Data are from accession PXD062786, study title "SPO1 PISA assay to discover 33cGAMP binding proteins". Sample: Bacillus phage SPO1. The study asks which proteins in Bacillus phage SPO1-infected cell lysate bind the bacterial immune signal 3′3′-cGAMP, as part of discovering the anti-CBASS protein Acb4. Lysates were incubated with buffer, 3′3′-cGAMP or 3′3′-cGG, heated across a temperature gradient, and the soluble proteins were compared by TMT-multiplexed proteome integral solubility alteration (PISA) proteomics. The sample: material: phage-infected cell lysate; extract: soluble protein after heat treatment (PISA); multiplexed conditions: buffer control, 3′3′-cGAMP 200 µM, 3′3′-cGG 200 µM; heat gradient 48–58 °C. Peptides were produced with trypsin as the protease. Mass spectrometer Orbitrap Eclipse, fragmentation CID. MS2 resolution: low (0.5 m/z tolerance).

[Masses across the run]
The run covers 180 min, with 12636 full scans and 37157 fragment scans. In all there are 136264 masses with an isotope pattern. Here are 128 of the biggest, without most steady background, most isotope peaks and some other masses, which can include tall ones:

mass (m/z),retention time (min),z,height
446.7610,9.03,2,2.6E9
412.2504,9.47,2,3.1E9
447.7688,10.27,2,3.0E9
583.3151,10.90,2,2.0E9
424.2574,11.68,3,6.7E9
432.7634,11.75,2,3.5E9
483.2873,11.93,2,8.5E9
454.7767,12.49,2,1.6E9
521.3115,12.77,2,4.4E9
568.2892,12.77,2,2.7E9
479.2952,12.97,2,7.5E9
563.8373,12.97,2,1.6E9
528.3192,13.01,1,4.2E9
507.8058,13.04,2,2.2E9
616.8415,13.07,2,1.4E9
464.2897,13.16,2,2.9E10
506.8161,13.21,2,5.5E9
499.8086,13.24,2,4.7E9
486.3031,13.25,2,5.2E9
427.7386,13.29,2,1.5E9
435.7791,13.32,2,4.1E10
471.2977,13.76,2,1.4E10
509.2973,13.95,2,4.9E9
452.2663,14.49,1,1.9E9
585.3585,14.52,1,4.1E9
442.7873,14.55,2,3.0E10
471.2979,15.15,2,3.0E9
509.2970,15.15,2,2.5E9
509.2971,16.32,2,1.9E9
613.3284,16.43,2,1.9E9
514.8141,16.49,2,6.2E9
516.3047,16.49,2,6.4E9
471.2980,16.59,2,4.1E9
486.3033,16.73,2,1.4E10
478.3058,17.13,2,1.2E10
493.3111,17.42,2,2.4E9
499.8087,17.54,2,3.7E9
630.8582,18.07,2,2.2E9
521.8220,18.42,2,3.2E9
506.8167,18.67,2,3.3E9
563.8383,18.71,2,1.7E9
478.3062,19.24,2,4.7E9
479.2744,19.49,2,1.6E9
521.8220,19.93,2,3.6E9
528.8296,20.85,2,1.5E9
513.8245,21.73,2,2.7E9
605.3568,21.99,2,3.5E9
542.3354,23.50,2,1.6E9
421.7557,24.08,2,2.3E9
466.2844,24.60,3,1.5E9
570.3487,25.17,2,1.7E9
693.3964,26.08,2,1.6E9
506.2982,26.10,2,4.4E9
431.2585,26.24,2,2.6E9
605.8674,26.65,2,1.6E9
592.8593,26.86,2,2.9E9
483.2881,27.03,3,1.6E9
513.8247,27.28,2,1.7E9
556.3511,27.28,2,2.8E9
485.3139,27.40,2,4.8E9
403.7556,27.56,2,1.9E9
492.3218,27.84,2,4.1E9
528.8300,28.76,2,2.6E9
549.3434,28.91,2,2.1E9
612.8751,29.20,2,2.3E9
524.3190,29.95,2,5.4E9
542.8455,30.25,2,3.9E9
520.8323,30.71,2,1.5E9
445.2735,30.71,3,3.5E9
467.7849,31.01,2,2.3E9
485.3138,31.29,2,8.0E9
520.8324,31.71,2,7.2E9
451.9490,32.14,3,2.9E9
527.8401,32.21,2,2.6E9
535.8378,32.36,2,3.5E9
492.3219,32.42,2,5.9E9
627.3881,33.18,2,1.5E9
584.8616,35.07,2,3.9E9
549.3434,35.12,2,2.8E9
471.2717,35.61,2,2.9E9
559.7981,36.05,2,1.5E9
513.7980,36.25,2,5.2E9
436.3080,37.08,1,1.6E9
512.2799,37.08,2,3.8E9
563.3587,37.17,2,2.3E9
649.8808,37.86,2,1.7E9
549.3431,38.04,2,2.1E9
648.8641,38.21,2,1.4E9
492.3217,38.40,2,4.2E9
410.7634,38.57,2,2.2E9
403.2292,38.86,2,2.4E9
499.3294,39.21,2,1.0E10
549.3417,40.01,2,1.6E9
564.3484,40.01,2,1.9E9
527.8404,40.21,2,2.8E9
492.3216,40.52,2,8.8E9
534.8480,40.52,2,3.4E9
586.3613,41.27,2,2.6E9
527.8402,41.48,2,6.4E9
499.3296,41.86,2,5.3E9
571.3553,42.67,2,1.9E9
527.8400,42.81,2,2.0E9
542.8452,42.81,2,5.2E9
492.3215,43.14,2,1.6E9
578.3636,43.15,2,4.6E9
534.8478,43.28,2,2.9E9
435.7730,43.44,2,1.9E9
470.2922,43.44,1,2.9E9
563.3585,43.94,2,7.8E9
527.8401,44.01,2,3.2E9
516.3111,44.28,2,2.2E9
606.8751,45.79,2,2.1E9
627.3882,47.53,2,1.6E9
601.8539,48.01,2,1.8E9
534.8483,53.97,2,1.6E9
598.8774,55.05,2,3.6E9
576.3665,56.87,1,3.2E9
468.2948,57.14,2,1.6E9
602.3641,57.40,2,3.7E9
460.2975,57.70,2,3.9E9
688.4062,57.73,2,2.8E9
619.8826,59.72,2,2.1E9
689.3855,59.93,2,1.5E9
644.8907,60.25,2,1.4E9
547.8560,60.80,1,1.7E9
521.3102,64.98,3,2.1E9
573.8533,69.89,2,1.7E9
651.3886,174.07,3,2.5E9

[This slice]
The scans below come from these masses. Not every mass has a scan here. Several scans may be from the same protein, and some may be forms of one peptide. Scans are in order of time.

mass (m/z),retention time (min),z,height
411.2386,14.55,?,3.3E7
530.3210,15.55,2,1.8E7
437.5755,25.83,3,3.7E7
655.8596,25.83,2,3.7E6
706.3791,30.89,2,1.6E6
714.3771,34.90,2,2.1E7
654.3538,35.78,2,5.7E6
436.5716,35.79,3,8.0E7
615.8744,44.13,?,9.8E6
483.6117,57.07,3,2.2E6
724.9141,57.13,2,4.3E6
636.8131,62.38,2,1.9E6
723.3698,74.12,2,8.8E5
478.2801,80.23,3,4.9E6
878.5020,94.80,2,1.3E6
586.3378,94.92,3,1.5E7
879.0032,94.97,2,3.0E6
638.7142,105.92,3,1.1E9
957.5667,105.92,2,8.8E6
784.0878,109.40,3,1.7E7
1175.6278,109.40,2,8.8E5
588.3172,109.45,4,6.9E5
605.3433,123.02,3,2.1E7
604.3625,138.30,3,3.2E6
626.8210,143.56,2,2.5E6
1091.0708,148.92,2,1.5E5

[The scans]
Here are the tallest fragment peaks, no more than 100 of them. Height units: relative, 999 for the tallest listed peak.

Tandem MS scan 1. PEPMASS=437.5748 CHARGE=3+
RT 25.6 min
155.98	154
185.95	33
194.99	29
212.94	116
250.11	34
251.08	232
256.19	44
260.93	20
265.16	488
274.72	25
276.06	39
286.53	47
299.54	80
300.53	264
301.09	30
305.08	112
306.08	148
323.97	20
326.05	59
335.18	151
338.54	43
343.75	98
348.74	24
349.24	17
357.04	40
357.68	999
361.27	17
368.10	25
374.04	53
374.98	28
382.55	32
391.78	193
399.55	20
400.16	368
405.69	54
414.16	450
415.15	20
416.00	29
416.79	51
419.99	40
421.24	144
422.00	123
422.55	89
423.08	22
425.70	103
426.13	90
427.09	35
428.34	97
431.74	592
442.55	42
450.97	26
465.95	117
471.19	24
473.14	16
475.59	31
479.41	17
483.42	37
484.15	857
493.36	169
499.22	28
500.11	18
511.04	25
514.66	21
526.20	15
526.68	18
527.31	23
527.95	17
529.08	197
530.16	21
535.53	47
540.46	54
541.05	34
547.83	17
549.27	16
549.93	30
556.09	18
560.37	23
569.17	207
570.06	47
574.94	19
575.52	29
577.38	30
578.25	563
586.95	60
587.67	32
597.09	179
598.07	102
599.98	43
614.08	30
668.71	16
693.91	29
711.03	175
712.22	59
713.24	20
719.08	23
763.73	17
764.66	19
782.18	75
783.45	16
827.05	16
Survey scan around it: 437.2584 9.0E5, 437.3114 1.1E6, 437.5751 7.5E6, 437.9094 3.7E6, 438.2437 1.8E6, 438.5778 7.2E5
Fragment ions: [(155.98, "y1+"), (212.94, "y2+"), (265.16, "b2++"), (300.53, "b3++"), (326.05, "y3+"), (357.68, "b4++"), (391.78, "y8++"), (414.16, "b5++"), (431.74, "precursor-H2O+++"), (484.15, "y5+"), (493.36, "b7++"), (529.08, "b2+"), (530.16, "b2+ isotope"), (569.17, "b9-H2O++"), (578.25, "b9++"), (597.09, "y6+"), (711.03, "y7+"), (712.22, "y7+ isotope"), (782.18, "y8+")]
What it could be:
#1 [TMTpro]-SHANIGTIGH (99%)

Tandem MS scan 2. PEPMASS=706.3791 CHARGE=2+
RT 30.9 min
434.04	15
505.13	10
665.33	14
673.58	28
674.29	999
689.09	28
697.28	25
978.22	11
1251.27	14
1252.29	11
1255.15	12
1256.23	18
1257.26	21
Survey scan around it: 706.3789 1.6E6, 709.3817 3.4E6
Fragment ions: [(505.13, "b2+"), (697.28, "precursor-H2O++")]
What it could be:
#1 [TMTpro]-EAIM[Oxidation]TGQSVR (60%)

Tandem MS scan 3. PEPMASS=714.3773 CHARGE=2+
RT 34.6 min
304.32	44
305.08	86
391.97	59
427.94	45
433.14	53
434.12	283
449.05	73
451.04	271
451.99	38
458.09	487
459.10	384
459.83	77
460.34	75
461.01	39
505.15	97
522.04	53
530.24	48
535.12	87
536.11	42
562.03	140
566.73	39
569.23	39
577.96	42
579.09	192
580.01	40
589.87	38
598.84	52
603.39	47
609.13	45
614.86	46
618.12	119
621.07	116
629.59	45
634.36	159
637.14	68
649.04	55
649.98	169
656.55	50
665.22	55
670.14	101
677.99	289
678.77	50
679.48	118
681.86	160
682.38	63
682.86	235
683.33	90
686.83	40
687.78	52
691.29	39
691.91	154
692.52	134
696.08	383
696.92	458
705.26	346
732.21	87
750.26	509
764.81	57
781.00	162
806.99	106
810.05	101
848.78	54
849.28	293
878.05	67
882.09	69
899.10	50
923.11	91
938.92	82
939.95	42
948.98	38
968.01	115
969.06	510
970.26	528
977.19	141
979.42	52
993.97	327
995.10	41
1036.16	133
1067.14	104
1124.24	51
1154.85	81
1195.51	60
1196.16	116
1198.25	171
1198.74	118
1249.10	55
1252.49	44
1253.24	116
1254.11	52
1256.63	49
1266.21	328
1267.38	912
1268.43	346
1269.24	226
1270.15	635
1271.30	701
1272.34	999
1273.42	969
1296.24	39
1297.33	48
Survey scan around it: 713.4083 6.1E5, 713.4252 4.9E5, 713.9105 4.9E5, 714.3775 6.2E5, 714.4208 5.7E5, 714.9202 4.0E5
Fragment ions: [(434.12, "b1+"), (505.15, "b2+"), (705.26, "precursor-H2O++")]
What it could be:
#1 [TMTpro]-EAIM[Dioxidation]TGQSVR (40%)

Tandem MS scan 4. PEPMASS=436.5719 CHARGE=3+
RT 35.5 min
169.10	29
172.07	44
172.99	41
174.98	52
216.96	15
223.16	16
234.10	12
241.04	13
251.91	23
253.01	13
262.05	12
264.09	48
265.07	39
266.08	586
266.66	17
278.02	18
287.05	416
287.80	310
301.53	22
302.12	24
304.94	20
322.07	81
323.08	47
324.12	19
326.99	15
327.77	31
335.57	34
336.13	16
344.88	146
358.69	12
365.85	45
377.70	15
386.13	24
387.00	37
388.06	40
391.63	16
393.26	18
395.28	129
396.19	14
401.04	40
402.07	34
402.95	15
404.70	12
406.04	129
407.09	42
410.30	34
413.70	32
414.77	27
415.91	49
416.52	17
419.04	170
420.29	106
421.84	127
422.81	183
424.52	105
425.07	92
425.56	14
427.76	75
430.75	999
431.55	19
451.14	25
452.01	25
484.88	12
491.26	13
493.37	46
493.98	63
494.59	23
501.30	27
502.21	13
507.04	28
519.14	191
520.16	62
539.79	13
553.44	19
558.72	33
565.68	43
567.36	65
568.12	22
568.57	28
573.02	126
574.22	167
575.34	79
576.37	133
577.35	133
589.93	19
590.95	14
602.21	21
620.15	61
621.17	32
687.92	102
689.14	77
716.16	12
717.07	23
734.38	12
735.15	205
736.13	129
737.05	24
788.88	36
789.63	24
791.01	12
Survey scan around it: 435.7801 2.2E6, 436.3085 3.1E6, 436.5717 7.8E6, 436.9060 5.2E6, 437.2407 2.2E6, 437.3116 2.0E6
Fragment ions: [(174.98, "y1+"), (287.05, "y4++"), (322.07, "y2+"), (344.88, "y5++"), (395.28, "y6++"), (406.04, "b1+"), (407.09, "b1+ isotope"), (419.04, "y3-NH3+"), (430.75, "precursor-H2O+++"), (519.14, "b2+"), (520.16, "b2+ isotope"), (573.02, "y4+"), (602.21, "b3-H2O+"), (620.15, "b3+"), (621.17, "b3+ isotope"), (687.92, "y5+"), (735.15, "b4+")]
What it could be:
#1 [TMTpro]-TLTDHNFR (95%)

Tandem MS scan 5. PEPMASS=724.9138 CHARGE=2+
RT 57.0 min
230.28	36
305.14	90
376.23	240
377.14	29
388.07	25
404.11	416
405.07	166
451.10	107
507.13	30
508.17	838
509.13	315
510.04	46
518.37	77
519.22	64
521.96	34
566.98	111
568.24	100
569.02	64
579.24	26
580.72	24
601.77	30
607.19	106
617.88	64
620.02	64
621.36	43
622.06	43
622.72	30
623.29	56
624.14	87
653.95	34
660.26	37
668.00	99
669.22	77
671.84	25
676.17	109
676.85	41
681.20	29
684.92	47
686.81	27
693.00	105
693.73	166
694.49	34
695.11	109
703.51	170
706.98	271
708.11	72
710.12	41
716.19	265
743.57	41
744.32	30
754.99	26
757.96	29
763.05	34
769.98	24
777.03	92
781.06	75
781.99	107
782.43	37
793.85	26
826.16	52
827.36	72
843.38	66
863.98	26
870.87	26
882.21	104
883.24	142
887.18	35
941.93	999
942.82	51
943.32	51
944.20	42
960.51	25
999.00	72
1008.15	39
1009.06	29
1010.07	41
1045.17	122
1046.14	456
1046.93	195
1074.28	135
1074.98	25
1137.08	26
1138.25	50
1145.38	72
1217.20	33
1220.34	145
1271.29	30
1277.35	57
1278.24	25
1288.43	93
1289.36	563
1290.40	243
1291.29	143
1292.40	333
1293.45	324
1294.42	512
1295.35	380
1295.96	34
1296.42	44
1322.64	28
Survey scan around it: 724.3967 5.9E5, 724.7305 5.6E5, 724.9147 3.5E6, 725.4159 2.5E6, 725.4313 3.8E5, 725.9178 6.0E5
Fragment ions: [(376.23, "a1+"), (404.11, "b1+"), (451.10, "y1+"), (508.17, "y2+"), (509.13, "y2+ isotope"), (566.98, "b2+"), (623.29, "y3+"), (676.17, "y4-H2O+"), (882.21, "y6+"), (1045.17, "y7+")]
What it could be:
#1 [TMTpro]-VYTSADGK[TMTpro] (99%)

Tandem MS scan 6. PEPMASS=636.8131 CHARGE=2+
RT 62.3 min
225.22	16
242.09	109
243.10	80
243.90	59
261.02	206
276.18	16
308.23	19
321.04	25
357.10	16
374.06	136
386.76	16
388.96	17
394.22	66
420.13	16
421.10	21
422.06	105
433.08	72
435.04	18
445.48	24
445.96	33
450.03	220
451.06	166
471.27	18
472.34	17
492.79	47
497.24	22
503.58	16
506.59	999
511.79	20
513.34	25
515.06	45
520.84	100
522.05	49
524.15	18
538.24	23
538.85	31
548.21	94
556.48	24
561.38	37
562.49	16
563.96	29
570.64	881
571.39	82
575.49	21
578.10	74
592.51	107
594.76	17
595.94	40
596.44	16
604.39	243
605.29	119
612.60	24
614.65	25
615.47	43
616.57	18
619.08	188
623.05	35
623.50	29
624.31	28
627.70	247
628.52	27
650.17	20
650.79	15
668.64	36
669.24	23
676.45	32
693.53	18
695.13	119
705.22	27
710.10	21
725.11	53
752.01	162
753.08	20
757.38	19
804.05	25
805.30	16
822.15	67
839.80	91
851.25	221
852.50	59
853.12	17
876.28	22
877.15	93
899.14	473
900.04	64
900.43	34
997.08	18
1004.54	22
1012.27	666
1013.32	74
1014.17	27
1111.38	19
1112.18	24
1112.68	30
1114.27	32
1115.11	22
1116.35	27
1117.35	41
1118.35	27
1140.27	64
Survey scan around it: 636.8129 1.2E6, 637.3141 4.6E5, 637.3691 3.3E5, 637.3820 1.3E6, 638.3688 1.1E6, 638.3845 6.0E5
Fragment ions: [(261.02, "y2+"), (374.06, "y3+"), (433.08, "b1+"), (520.84, "y4+"), (548.21, "b2+"), (578.10, "y5+"), (627.70, "precursor-H2O++"), (695.13, "b3+"), (725.11, "y6+"), (752.01, "b4+"), (753.08, "b4+ isotope"), (822.15, "y7-H2O+"), (899.14, "b5+"), (900.04, "b5+ isotope"), (1012.27, "b6+"), (1013.32, "b6+ isotope"), (1140.27, "b7+")]
What it could be:
#1 [TMTpro]-QDFGM[Oxidation]IQN (99%)

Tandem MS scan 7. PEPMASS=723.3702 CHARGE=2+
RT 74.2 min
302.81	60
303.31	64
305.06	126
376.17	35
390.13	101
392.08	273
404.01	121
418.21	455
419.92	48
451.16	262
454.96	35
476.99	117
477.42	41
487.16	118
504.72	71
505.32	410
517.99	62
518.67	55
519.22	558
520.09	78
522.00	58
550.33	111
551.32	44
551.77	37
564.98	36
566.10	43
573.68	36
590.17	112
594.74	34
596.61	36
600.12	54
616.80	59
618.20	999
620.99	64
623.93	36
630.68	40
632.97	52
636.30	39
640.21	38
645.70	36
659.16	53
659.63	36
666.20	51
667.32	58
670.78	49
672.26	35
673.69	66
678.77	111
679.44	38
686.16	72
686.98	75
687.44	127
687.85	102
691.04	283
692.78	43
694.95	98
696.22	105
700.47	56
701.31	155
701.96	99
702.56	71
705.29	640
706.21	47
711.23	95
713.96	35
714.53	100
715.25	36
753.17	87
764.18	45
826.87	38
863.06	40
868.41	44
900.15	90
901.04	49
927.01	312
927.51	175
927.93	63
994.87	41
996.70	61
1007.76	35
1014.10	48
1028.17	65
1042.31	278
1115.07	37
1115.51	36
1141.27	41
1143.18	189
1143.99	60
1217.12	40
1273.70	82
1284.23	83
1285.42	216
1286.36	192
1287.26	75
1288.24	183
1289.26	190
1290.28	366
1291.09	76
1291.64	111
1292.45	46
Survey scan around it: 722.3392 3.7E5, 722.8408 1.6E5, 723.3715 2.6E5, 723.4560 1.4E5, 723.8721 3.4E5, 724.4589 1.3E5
Fragment ions: [(376.17, "a1+"), (404.01, "b1+"), (519.22, "b2+"), (520.09, "b2+ isotope"), (714.53, "precursor-H2O++"), (753.17, "b4+"), (764.18, "y6+"), (900.15, "b5+"), (901.04, "b5+ isotope"), (927.01, "y7+"), (1042.31, "y8+"), (1143.18, "b7+"), (1143.99, "b7+ isotope")]
What it could be:
#1 [TMTpro]-VDYAFNEQR (90%)

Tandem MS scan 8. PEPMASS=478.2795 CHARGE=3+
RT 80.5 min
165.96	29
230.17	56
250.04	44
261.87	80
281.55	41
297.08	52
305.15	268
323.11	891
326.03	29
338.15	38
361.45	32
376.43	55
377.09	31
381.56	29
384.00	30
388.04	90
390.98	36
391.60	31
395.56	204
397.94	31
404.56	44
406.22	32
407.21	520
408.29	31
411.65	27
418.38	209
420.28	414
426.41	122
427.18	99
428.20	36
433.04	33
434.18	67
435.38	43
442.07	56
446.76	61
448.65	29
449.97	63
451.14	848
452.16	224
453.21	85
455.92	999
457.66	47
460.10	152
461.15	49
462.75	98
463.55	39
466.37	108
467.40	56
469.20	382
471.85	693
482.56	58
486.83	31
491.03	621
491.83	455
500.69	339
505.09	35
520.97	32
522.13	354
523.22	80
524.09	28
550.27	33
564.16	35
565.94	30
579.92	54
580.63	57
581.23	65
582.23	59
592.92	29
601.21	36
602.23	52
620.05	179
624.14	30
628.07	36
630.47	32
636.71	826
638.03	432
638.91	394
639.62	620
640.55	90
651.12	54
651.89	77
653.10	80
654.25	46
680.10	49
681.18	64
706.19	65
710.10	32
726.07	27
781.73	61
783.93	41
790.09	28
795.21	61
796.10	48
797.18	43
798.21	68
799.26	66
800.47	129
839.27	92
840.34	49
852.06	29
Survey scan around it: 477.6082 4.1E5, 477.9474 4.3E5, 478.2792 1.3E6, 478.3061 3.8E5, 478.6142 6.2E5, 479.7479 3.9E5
Fragment ions: [(418.38, "y5-H2O++"), (426.41, "b5-H2O++"), (451.14, "y1+")]
What it could be:
#1 [TMTpro]-M[Oxidation]QTTSIK[TMTpro] (30%)
#2 [TMTpro]-LYEEAAK[TMTpro] selected as M+1 (10%)

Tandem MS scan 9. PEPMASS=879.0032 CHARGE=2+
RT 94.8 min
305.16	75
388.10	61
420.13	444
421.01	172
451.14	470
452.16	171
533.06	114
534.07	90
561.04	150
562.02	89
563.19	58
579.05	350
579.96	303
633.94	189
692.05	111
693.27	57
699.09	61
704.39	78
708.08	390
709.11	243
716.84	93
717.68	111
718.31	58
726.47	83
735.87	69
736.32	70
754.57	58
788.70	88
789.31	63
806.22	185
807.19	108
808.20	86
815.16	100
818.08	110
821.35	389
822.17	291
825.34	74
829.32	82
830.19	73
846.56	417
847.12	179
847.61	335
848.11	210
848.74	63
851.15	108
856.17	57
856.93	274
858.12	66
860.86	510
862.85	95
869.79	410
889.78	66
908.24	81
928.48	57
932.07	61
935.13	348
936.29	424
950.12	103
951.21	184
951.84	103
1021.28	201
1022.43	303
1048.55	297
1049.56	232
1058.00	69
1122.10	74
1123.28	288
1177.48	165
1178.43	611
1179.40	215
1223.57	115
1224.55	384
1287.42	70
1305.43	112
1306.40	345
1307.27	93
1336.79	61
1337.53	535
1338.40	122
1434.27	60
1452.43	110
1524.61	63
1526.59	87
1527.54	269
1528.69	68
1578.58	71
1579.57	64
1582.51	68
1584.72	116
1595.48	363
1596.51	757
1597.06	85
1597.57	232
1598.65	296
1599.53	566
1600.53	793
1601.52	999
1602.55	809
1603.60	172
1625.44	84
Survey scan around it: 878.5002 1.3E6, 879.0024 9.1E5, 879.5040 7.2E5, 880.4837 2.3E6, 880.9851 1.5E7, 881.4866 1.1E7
Fragment ions: [(420.13, "b1+"), (421.01, "b1+ isotope"), (451.14, "y1+"), (452.16, "y1+ isotope"), (533.06, "b2+"), (579.05, "y2+"), (708.08, "y3+"), (789.31, "b5-NH3+"), (806.22, "b5+"), (807.19, "b5+ isotope"), (821.35, "y4+"), (935.13, "b6+"), (1021.28, "y6+"), (1048.55, "b7+"), (1049.56, "b7+ isotope"), (1177.48, "b8+"), (1223.57, "y8+"), (1287.42, "b9-H2O+"), (1305.43, "b9+"), (1336.79, "y9+")]
What it could be:
#1 [TMTpro]-DLTTAEIEQK[TMTpro] selected as M+1 (99%)

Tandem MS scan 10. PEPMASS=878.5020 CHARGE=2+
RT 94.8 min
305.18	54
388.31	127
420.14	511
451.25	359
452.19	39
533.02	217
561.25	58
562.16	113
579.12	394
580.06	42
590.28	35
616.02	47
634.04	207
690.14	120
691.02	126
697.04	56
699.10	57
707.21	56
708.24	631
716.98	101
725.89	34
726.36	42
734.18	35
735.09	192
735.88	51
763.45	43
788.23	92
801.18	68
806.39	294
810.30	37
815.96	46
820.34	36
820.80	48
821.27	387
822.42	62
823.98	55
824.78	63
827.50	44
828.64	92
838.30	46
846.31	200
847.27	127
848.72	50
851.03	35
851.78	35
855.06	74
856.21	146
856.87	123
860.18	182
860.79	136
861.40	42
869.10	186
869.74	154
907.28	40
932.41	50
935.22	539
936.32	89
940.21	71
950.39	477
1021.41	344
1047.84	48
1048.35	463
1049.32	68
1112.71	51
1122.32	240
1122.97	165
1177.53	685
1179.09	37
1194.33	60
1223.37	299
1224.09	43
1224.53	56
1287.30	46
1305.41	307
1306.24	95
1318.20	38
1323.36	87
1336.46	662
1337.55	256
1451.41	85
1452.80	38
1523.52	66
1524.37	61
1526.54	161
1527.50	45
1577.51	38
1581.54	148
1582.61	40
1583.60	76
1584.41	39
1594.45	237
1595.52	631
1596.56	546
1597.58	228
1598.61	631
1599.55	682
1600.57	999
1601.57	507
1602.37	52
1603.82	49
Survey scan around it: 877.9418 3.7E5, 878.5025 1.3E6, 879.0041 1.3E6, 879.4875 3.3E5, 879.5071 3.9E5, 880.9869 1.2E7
Fragment ions: [(420.14, "b1+"), (451.25, "y1+"), (452.19, "y1+ isotope"), (533.02, "b2+"), (562.16, "y2-NH3+ or y7++"), (579.12, "y2+"), (580.06, "y2+ isotope"), (616.02, "b3-H2O+"), (634.04, "b3+"), (690.14, "y3-H2O+"), (707.21, "a4+"), (708.24, "y3+"), (735.09, "b4+"), (788.23, "b5-H2O+"), (806.39, "b5+"), (821.27, "y4+"), (822.42, "y4+ isotope"), (869.10, "precursor-H2O++"), (907.28, "a6+"), (932.41, "y5-H2O+"), (935.22, "b6+"), (936.32, "b6+ isotope"), (950.39, "y5+"), (1021.41, "y6+"), (1048.35, "b7+"), (1049.32, "b7+ isotope"), (1122.32, "y7+"), (1177.53, "b8+"), (1223.37, "y8+"), (1305.41, "b9+"), (1306.24, "b9+ isotope"), (1336.46, "y9+"), (1337.55, "y9+ isotope")]
What it could be:
#1 [TMTpro]-DLTTAEIEQK[TMTpro] (99%)

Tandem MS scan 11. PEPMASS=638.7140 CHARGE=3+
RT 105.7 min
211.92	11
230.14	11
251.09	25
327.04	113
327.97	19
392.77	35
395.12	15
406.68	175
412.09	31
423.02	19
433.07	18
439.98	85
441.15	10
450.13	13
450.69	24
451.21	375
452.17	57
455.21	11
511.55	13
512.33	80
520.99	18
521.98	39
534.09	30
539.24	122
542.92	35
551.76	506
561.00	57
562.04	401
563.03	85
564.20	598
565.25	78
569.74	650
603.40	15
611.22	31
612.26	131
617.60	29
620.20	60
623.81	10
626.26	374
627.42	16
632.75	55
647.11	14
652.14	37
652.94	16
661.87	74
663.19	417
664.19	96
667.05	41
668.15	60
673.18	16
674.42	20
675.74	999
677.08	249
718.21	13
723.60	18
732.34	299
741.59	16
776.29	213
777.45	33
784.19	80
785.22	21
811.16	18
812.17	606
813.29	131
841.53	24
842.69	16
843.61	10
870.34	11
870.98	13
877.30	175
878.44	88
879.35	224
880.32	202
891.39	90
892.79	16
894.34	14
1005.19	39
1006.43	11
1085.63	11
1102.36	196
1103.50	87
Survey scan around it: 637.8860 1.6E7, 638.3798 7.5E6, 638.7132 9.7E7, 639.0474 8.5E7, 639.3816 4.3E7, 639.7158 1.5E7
Fragment ions: [(406.68, "b5++"), (451.21, "y1+"), (452.17, "y1+ isotope"), (512.33, "b7++ or y11-H2O+++"), (534.09, "a3+"), (551.76, "y7++"), (562.04, "b3+"), (563.03, "b3+ isotope"), (564.20, "y2+"), (565.25, "y2+ isotope"), (569.74, "b8++"), (611.22, "y8-H2O++"), (620.20, "y8++"), (626.26, "b9++"), (663.19, "y3+"), (664.19, "y3+ isotope"), (675.74, "b10++"), (677.08, "y9++"), (732.34, "b11++ or y10-H2O++"), (776.29, "y4+"), (777.45, "y4+ isotope"), (784.19, "a5+"), (812.17, "b5+"), (813.29, "b5+ isotope"), (891.39, "y5+"), (1102.36, "y7+"), (1103.50, "y7+ isotope")]
What it could be:
#1 [TMTpro]-GAEIHPNDIVIK[TMTpro] (99%)

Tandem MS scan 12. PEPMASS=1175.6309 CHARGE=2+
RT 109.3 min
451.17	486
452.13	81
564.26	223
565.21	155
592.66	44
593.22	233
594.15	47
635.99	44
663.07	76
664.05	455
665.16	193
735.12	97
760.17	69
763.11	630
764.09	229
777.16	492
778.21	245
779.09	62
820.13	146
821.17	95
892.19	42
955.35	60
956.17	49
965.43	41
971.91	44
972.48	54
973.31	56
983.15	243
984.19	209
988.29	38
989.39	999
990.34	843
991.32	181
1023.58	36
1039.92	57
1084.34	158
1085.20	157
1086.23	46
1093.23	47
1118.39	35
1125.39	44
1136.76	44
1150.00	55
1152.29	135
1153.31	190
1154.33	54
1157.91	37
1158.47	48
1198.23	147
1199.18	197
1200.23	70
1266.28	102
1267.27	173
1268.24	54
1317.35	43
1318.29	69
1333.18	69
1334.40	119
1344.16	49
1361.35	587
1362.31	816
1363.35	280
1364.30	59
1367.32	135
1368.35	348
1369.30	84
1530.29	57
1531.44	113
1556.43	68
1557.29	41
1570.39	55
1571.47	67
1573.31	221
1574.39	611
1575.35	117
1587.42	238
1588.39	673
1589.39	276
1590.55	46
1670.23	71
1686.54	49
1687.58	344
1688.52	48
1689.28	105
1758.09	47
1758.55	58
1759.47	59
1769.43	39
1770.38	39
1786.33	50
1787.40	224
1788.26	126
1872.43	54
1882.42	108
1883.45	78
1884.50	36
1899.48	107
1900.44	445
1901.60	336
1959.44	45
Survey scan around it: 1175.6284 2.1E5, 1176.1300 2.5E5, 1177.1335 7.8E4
Fragment ions: [(451.17, "y1+"), (452.13, "y1+ isotope"), (564.26, "y2+"), (593.22, "b3+"), (594.15, "b3+ isotope"), (635.99, "a4+"), (663.07, "y3+"), (664.05, "b4+"), (665.16, "b4+ isotope"), (735.12, "a5+"), (760.17, "y4-NH3+"), (763.11, "b5+"), (764.09, "b5+ isotope"), (777.16, "y4+"), (778.21, "y4+ isotope"), (820.13, "b6+"), (821.17, "b6+ isotope"), (892.19, "y5+"), (955.35, "a7+"), (983.15, "b7+"), (989.39, "y6+"), (1084.34, "b8+"), (1152.29, "y7+"), (1198.23, "b9+"), (1266.28, "y8+"), (1361.35, "b10+"), (1367.32, "y9+"), (1556.43, "b12-NH3+"), (1557.29, "b12-NH3+ isotope"), (1573.31, "b12+"), (1587.42, "y11+"), (1686.54, "y12+"), (1687.58, "b13+"), (1688.52, "b13+ isotope"), (1758.55, "a14+"), (1769.43, "b14-NH3+"), (1770.38, "b14-NH3+ isotope"), (1899.48, "b15+")]
What it could be:
#1 [TMTpro]-SSNAVGYTNYPDNVIK[TMTpro] (99%)

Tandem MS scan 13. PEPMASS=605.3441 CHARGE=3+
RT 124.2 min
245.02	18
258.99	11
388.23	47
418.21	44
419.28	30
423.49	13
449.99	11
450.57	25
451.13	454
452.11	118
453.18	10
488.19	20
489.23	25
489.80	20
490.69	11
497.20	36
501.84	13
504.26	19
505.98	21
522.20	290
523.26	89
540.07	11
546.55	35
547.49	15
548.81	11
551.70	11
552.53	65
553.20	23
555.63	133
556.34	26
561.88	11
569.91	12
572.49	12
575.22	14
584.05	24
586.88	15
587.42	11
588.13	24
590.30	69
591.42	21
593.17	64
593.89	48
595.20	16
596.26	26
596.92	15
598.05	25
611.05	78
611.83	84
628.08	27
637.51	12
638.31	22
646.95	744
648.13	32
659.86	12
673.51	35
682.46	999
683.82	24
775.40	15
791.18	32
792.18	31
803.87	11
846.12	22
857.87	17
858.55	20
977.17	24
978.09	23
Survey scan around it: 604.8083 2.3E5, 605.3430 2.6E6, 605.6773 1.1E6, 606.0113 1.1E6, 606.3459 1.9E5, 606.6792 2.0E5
Fragment ions: [(418.21, "b1+"), (451.13, "y1+"), (452.11, "y1+ isotope"), (489.23, "b6++"), (497.20, "b2-H2O+"), (522.20, "y2+"), (523.26, "y2+ isotope"), (593.17, "y3+"), (593.89, "y8++"), (646.95, "b9++"), (682.46, "b10++")]
What it could be:
#1 [TMTpro]-LPLYGEDEAAK[TMTpro] (99%)

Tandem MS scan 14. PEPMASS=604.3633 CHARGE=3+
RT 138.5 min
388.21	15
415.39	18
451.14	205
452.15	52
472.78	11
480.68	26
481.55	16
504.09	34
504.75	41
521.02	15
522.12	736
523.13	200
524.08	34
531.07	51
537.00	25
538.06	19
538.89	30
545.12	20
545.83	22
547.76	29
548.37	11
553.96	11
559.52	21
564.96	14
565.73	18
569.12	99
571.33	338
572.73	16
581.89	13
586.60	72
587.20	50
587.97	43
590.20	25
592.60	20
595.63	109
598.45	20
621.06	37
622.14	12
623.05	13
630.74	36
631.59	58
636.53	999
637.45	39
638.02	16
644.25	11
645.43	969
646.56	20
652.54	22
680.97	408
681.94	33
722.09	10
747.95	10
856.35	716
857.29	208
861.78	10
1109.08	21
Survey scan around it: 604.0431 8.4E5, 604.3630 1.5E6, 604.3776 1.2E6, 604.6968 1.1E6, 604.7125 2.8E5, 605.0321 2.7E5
Fragment ions: [(451.14, "y1+"), (452.15, "y1+ isotope"), (480.68, "b6++"), (504.09, "y2-H2O+"), (522.12, "y2+"), (523.13, "y2+ isotope"), (545.12, "b7++"), (586.60, "b8-H2O++"), (595.63, "b8++"), (621.06, "y3+"), (622.14, "y3+ isotope"), (636.53, "b9-H2O++"), (645.43, "b9++"), (680.97, "b10++")]
What it could be:
#1 [TMTpro]-QSLDIVETVAK[TMTpro] (99%)

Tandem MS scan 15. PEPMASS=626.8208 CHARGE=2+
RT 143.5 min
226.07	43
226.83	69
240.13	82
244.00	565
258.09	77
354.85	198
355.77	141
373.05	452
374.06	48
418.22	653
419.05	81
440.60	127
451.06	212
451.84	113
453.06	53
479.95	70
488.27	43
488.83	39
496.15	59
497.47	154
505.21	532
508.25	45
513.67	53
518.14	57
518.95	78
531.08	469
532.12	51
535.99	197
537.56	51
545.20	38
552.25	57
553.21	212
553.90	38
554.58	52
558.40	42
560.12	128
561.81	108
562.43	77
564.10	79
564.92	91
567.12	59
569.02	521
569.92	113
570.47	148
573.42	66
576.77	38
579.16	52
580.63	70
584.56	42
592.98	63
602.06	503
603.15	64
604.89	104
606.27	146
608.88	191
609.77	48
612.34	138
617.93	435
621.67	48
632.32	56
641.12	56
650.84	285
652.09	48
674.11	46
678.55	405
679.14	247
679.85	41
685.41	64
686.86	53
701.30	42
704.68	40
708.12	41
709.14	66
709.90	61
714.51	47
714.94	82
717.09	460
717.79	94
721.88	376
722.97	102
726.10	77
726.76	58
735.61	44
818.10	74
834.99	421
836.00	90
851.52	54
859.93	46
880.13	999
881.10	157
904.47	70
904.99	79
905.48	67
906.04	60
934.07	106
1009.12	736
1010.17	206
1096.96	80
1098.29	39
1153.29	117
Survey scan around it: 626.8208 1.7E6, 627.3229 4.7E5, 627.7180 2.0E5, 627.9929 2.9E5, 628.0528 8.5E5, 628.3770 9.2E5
Fragment ions: none made
What it could be: no confident match

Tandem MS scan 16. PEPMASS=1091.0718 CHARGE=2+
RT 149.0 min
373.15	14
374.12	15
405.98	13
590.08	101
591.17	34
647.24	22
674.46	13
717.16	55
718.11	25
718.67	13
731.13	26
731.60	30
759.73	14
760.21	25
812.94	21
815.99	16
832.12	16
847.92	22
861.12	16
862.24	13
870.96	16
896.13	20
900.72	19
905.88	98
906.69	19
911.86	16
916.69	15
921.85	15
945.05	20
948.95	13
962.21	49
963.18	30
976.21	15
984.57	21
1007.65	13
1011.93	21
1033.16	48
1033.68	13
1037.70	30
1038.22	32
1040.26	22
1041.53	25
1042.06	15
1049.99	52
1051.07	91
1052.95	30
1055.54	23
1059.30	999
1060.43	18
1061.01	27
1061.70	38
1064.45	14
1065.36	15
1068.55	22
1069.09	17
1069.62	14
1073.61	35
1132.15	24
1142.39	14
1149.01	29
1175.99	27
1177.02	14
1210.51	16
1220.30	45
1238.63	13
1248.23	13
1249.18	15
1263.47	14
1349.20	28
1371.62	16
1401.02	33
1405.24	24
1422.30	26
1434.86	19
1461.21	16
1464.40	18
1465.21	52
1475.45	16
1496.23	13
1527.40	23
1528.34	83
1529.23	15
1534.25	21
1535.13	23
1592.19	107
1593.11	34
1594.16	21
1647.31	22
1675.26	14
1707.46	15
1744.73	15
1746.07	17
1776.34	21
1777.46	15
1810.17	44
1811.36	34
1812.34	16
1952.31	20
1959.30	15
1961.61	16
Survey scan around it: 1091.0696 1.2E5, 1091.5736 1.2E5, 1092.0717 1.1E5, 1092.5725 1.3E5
Fragment ions: [(847.92, "b6+"), (1465.21, "b11+"), (1535.13, "y13+"), (1592.19, "y14+")]
What it could be:
#1 [TMTpro]-GIDGISM[Oxidation]IELDQTDVVR (90%)

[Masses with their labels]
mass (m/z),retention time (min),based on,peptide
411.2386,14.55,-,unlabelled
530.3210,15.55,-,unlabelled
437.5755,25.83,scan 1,[TMTpro]-SHANIGTIGH
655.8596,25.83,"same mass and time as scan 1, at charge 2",[TMTpro]-SHANIGTIGH
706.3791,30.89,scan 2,[TMTpro]-EAIM[Oxidation]TGQSVR (uncertain)
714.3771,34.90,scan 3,[TMTpro]-EAIM[Dioxidation]TGQSVR (only a guess)
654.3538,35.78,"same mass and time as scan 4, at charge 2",[TMTpro]-TLTDHNFR
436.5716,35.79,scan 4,[TMTpro]-TLTDHNFR
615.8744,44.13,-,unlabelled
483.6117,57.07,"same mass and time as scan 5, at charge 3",[TMTpro]-VYTSADGK[TMTpro]
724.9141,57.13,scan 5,[TMTpro]-VYTSADGK[TMTpro]
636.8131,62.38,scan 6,[TMTpro]-QDFGM[Oxidation]IQN
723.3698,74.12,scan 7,[TMTpro]-VDYAFNEQR
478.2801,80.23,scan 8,[TMTpro]-M[Oxidation]QTTSIK[TMTpro] (only a guess)
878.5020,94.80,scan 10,[TMTpro]-DLTTAEIEQK[TMTpro]
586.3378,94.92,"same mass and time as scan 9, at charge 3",[TMTpro]-DLTTAEIEQK[TMTpro] selected as M+1
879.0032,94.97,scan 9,[TMTpro]-DLTTAEIEQK[TMTpro] selected as M+1
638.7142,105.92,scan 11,[TMTpro]-GAEIHPNDIVIK[TMTpro]
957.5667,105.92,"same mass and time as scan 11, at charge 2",[TMTpro]-GAEIHPNDIVIK[TMTpro]
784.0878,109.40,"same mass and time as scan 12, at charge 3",[TMTpro]-SSNAVGYTNYPDNVIK[TMTpro]
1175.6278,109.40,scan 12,[TMTpro]-SSNAVGYTNYPDNVIK[TMTpro]
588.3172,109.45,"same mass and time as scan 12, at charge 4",[TMTpro]-SSNAVGYTNYPDNVIK[TMTpro]
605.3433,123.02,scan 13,[TMTpro]-LPLYGEDEAAK[TMTpro]
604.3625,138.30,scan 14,[TMTpro]-QSLDIVETVAK[TMTpro]
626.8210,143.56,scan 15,unlabelled
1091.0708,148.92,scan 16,[TMTpro]-GIDGISM[Oxidation]IELDQTDVVR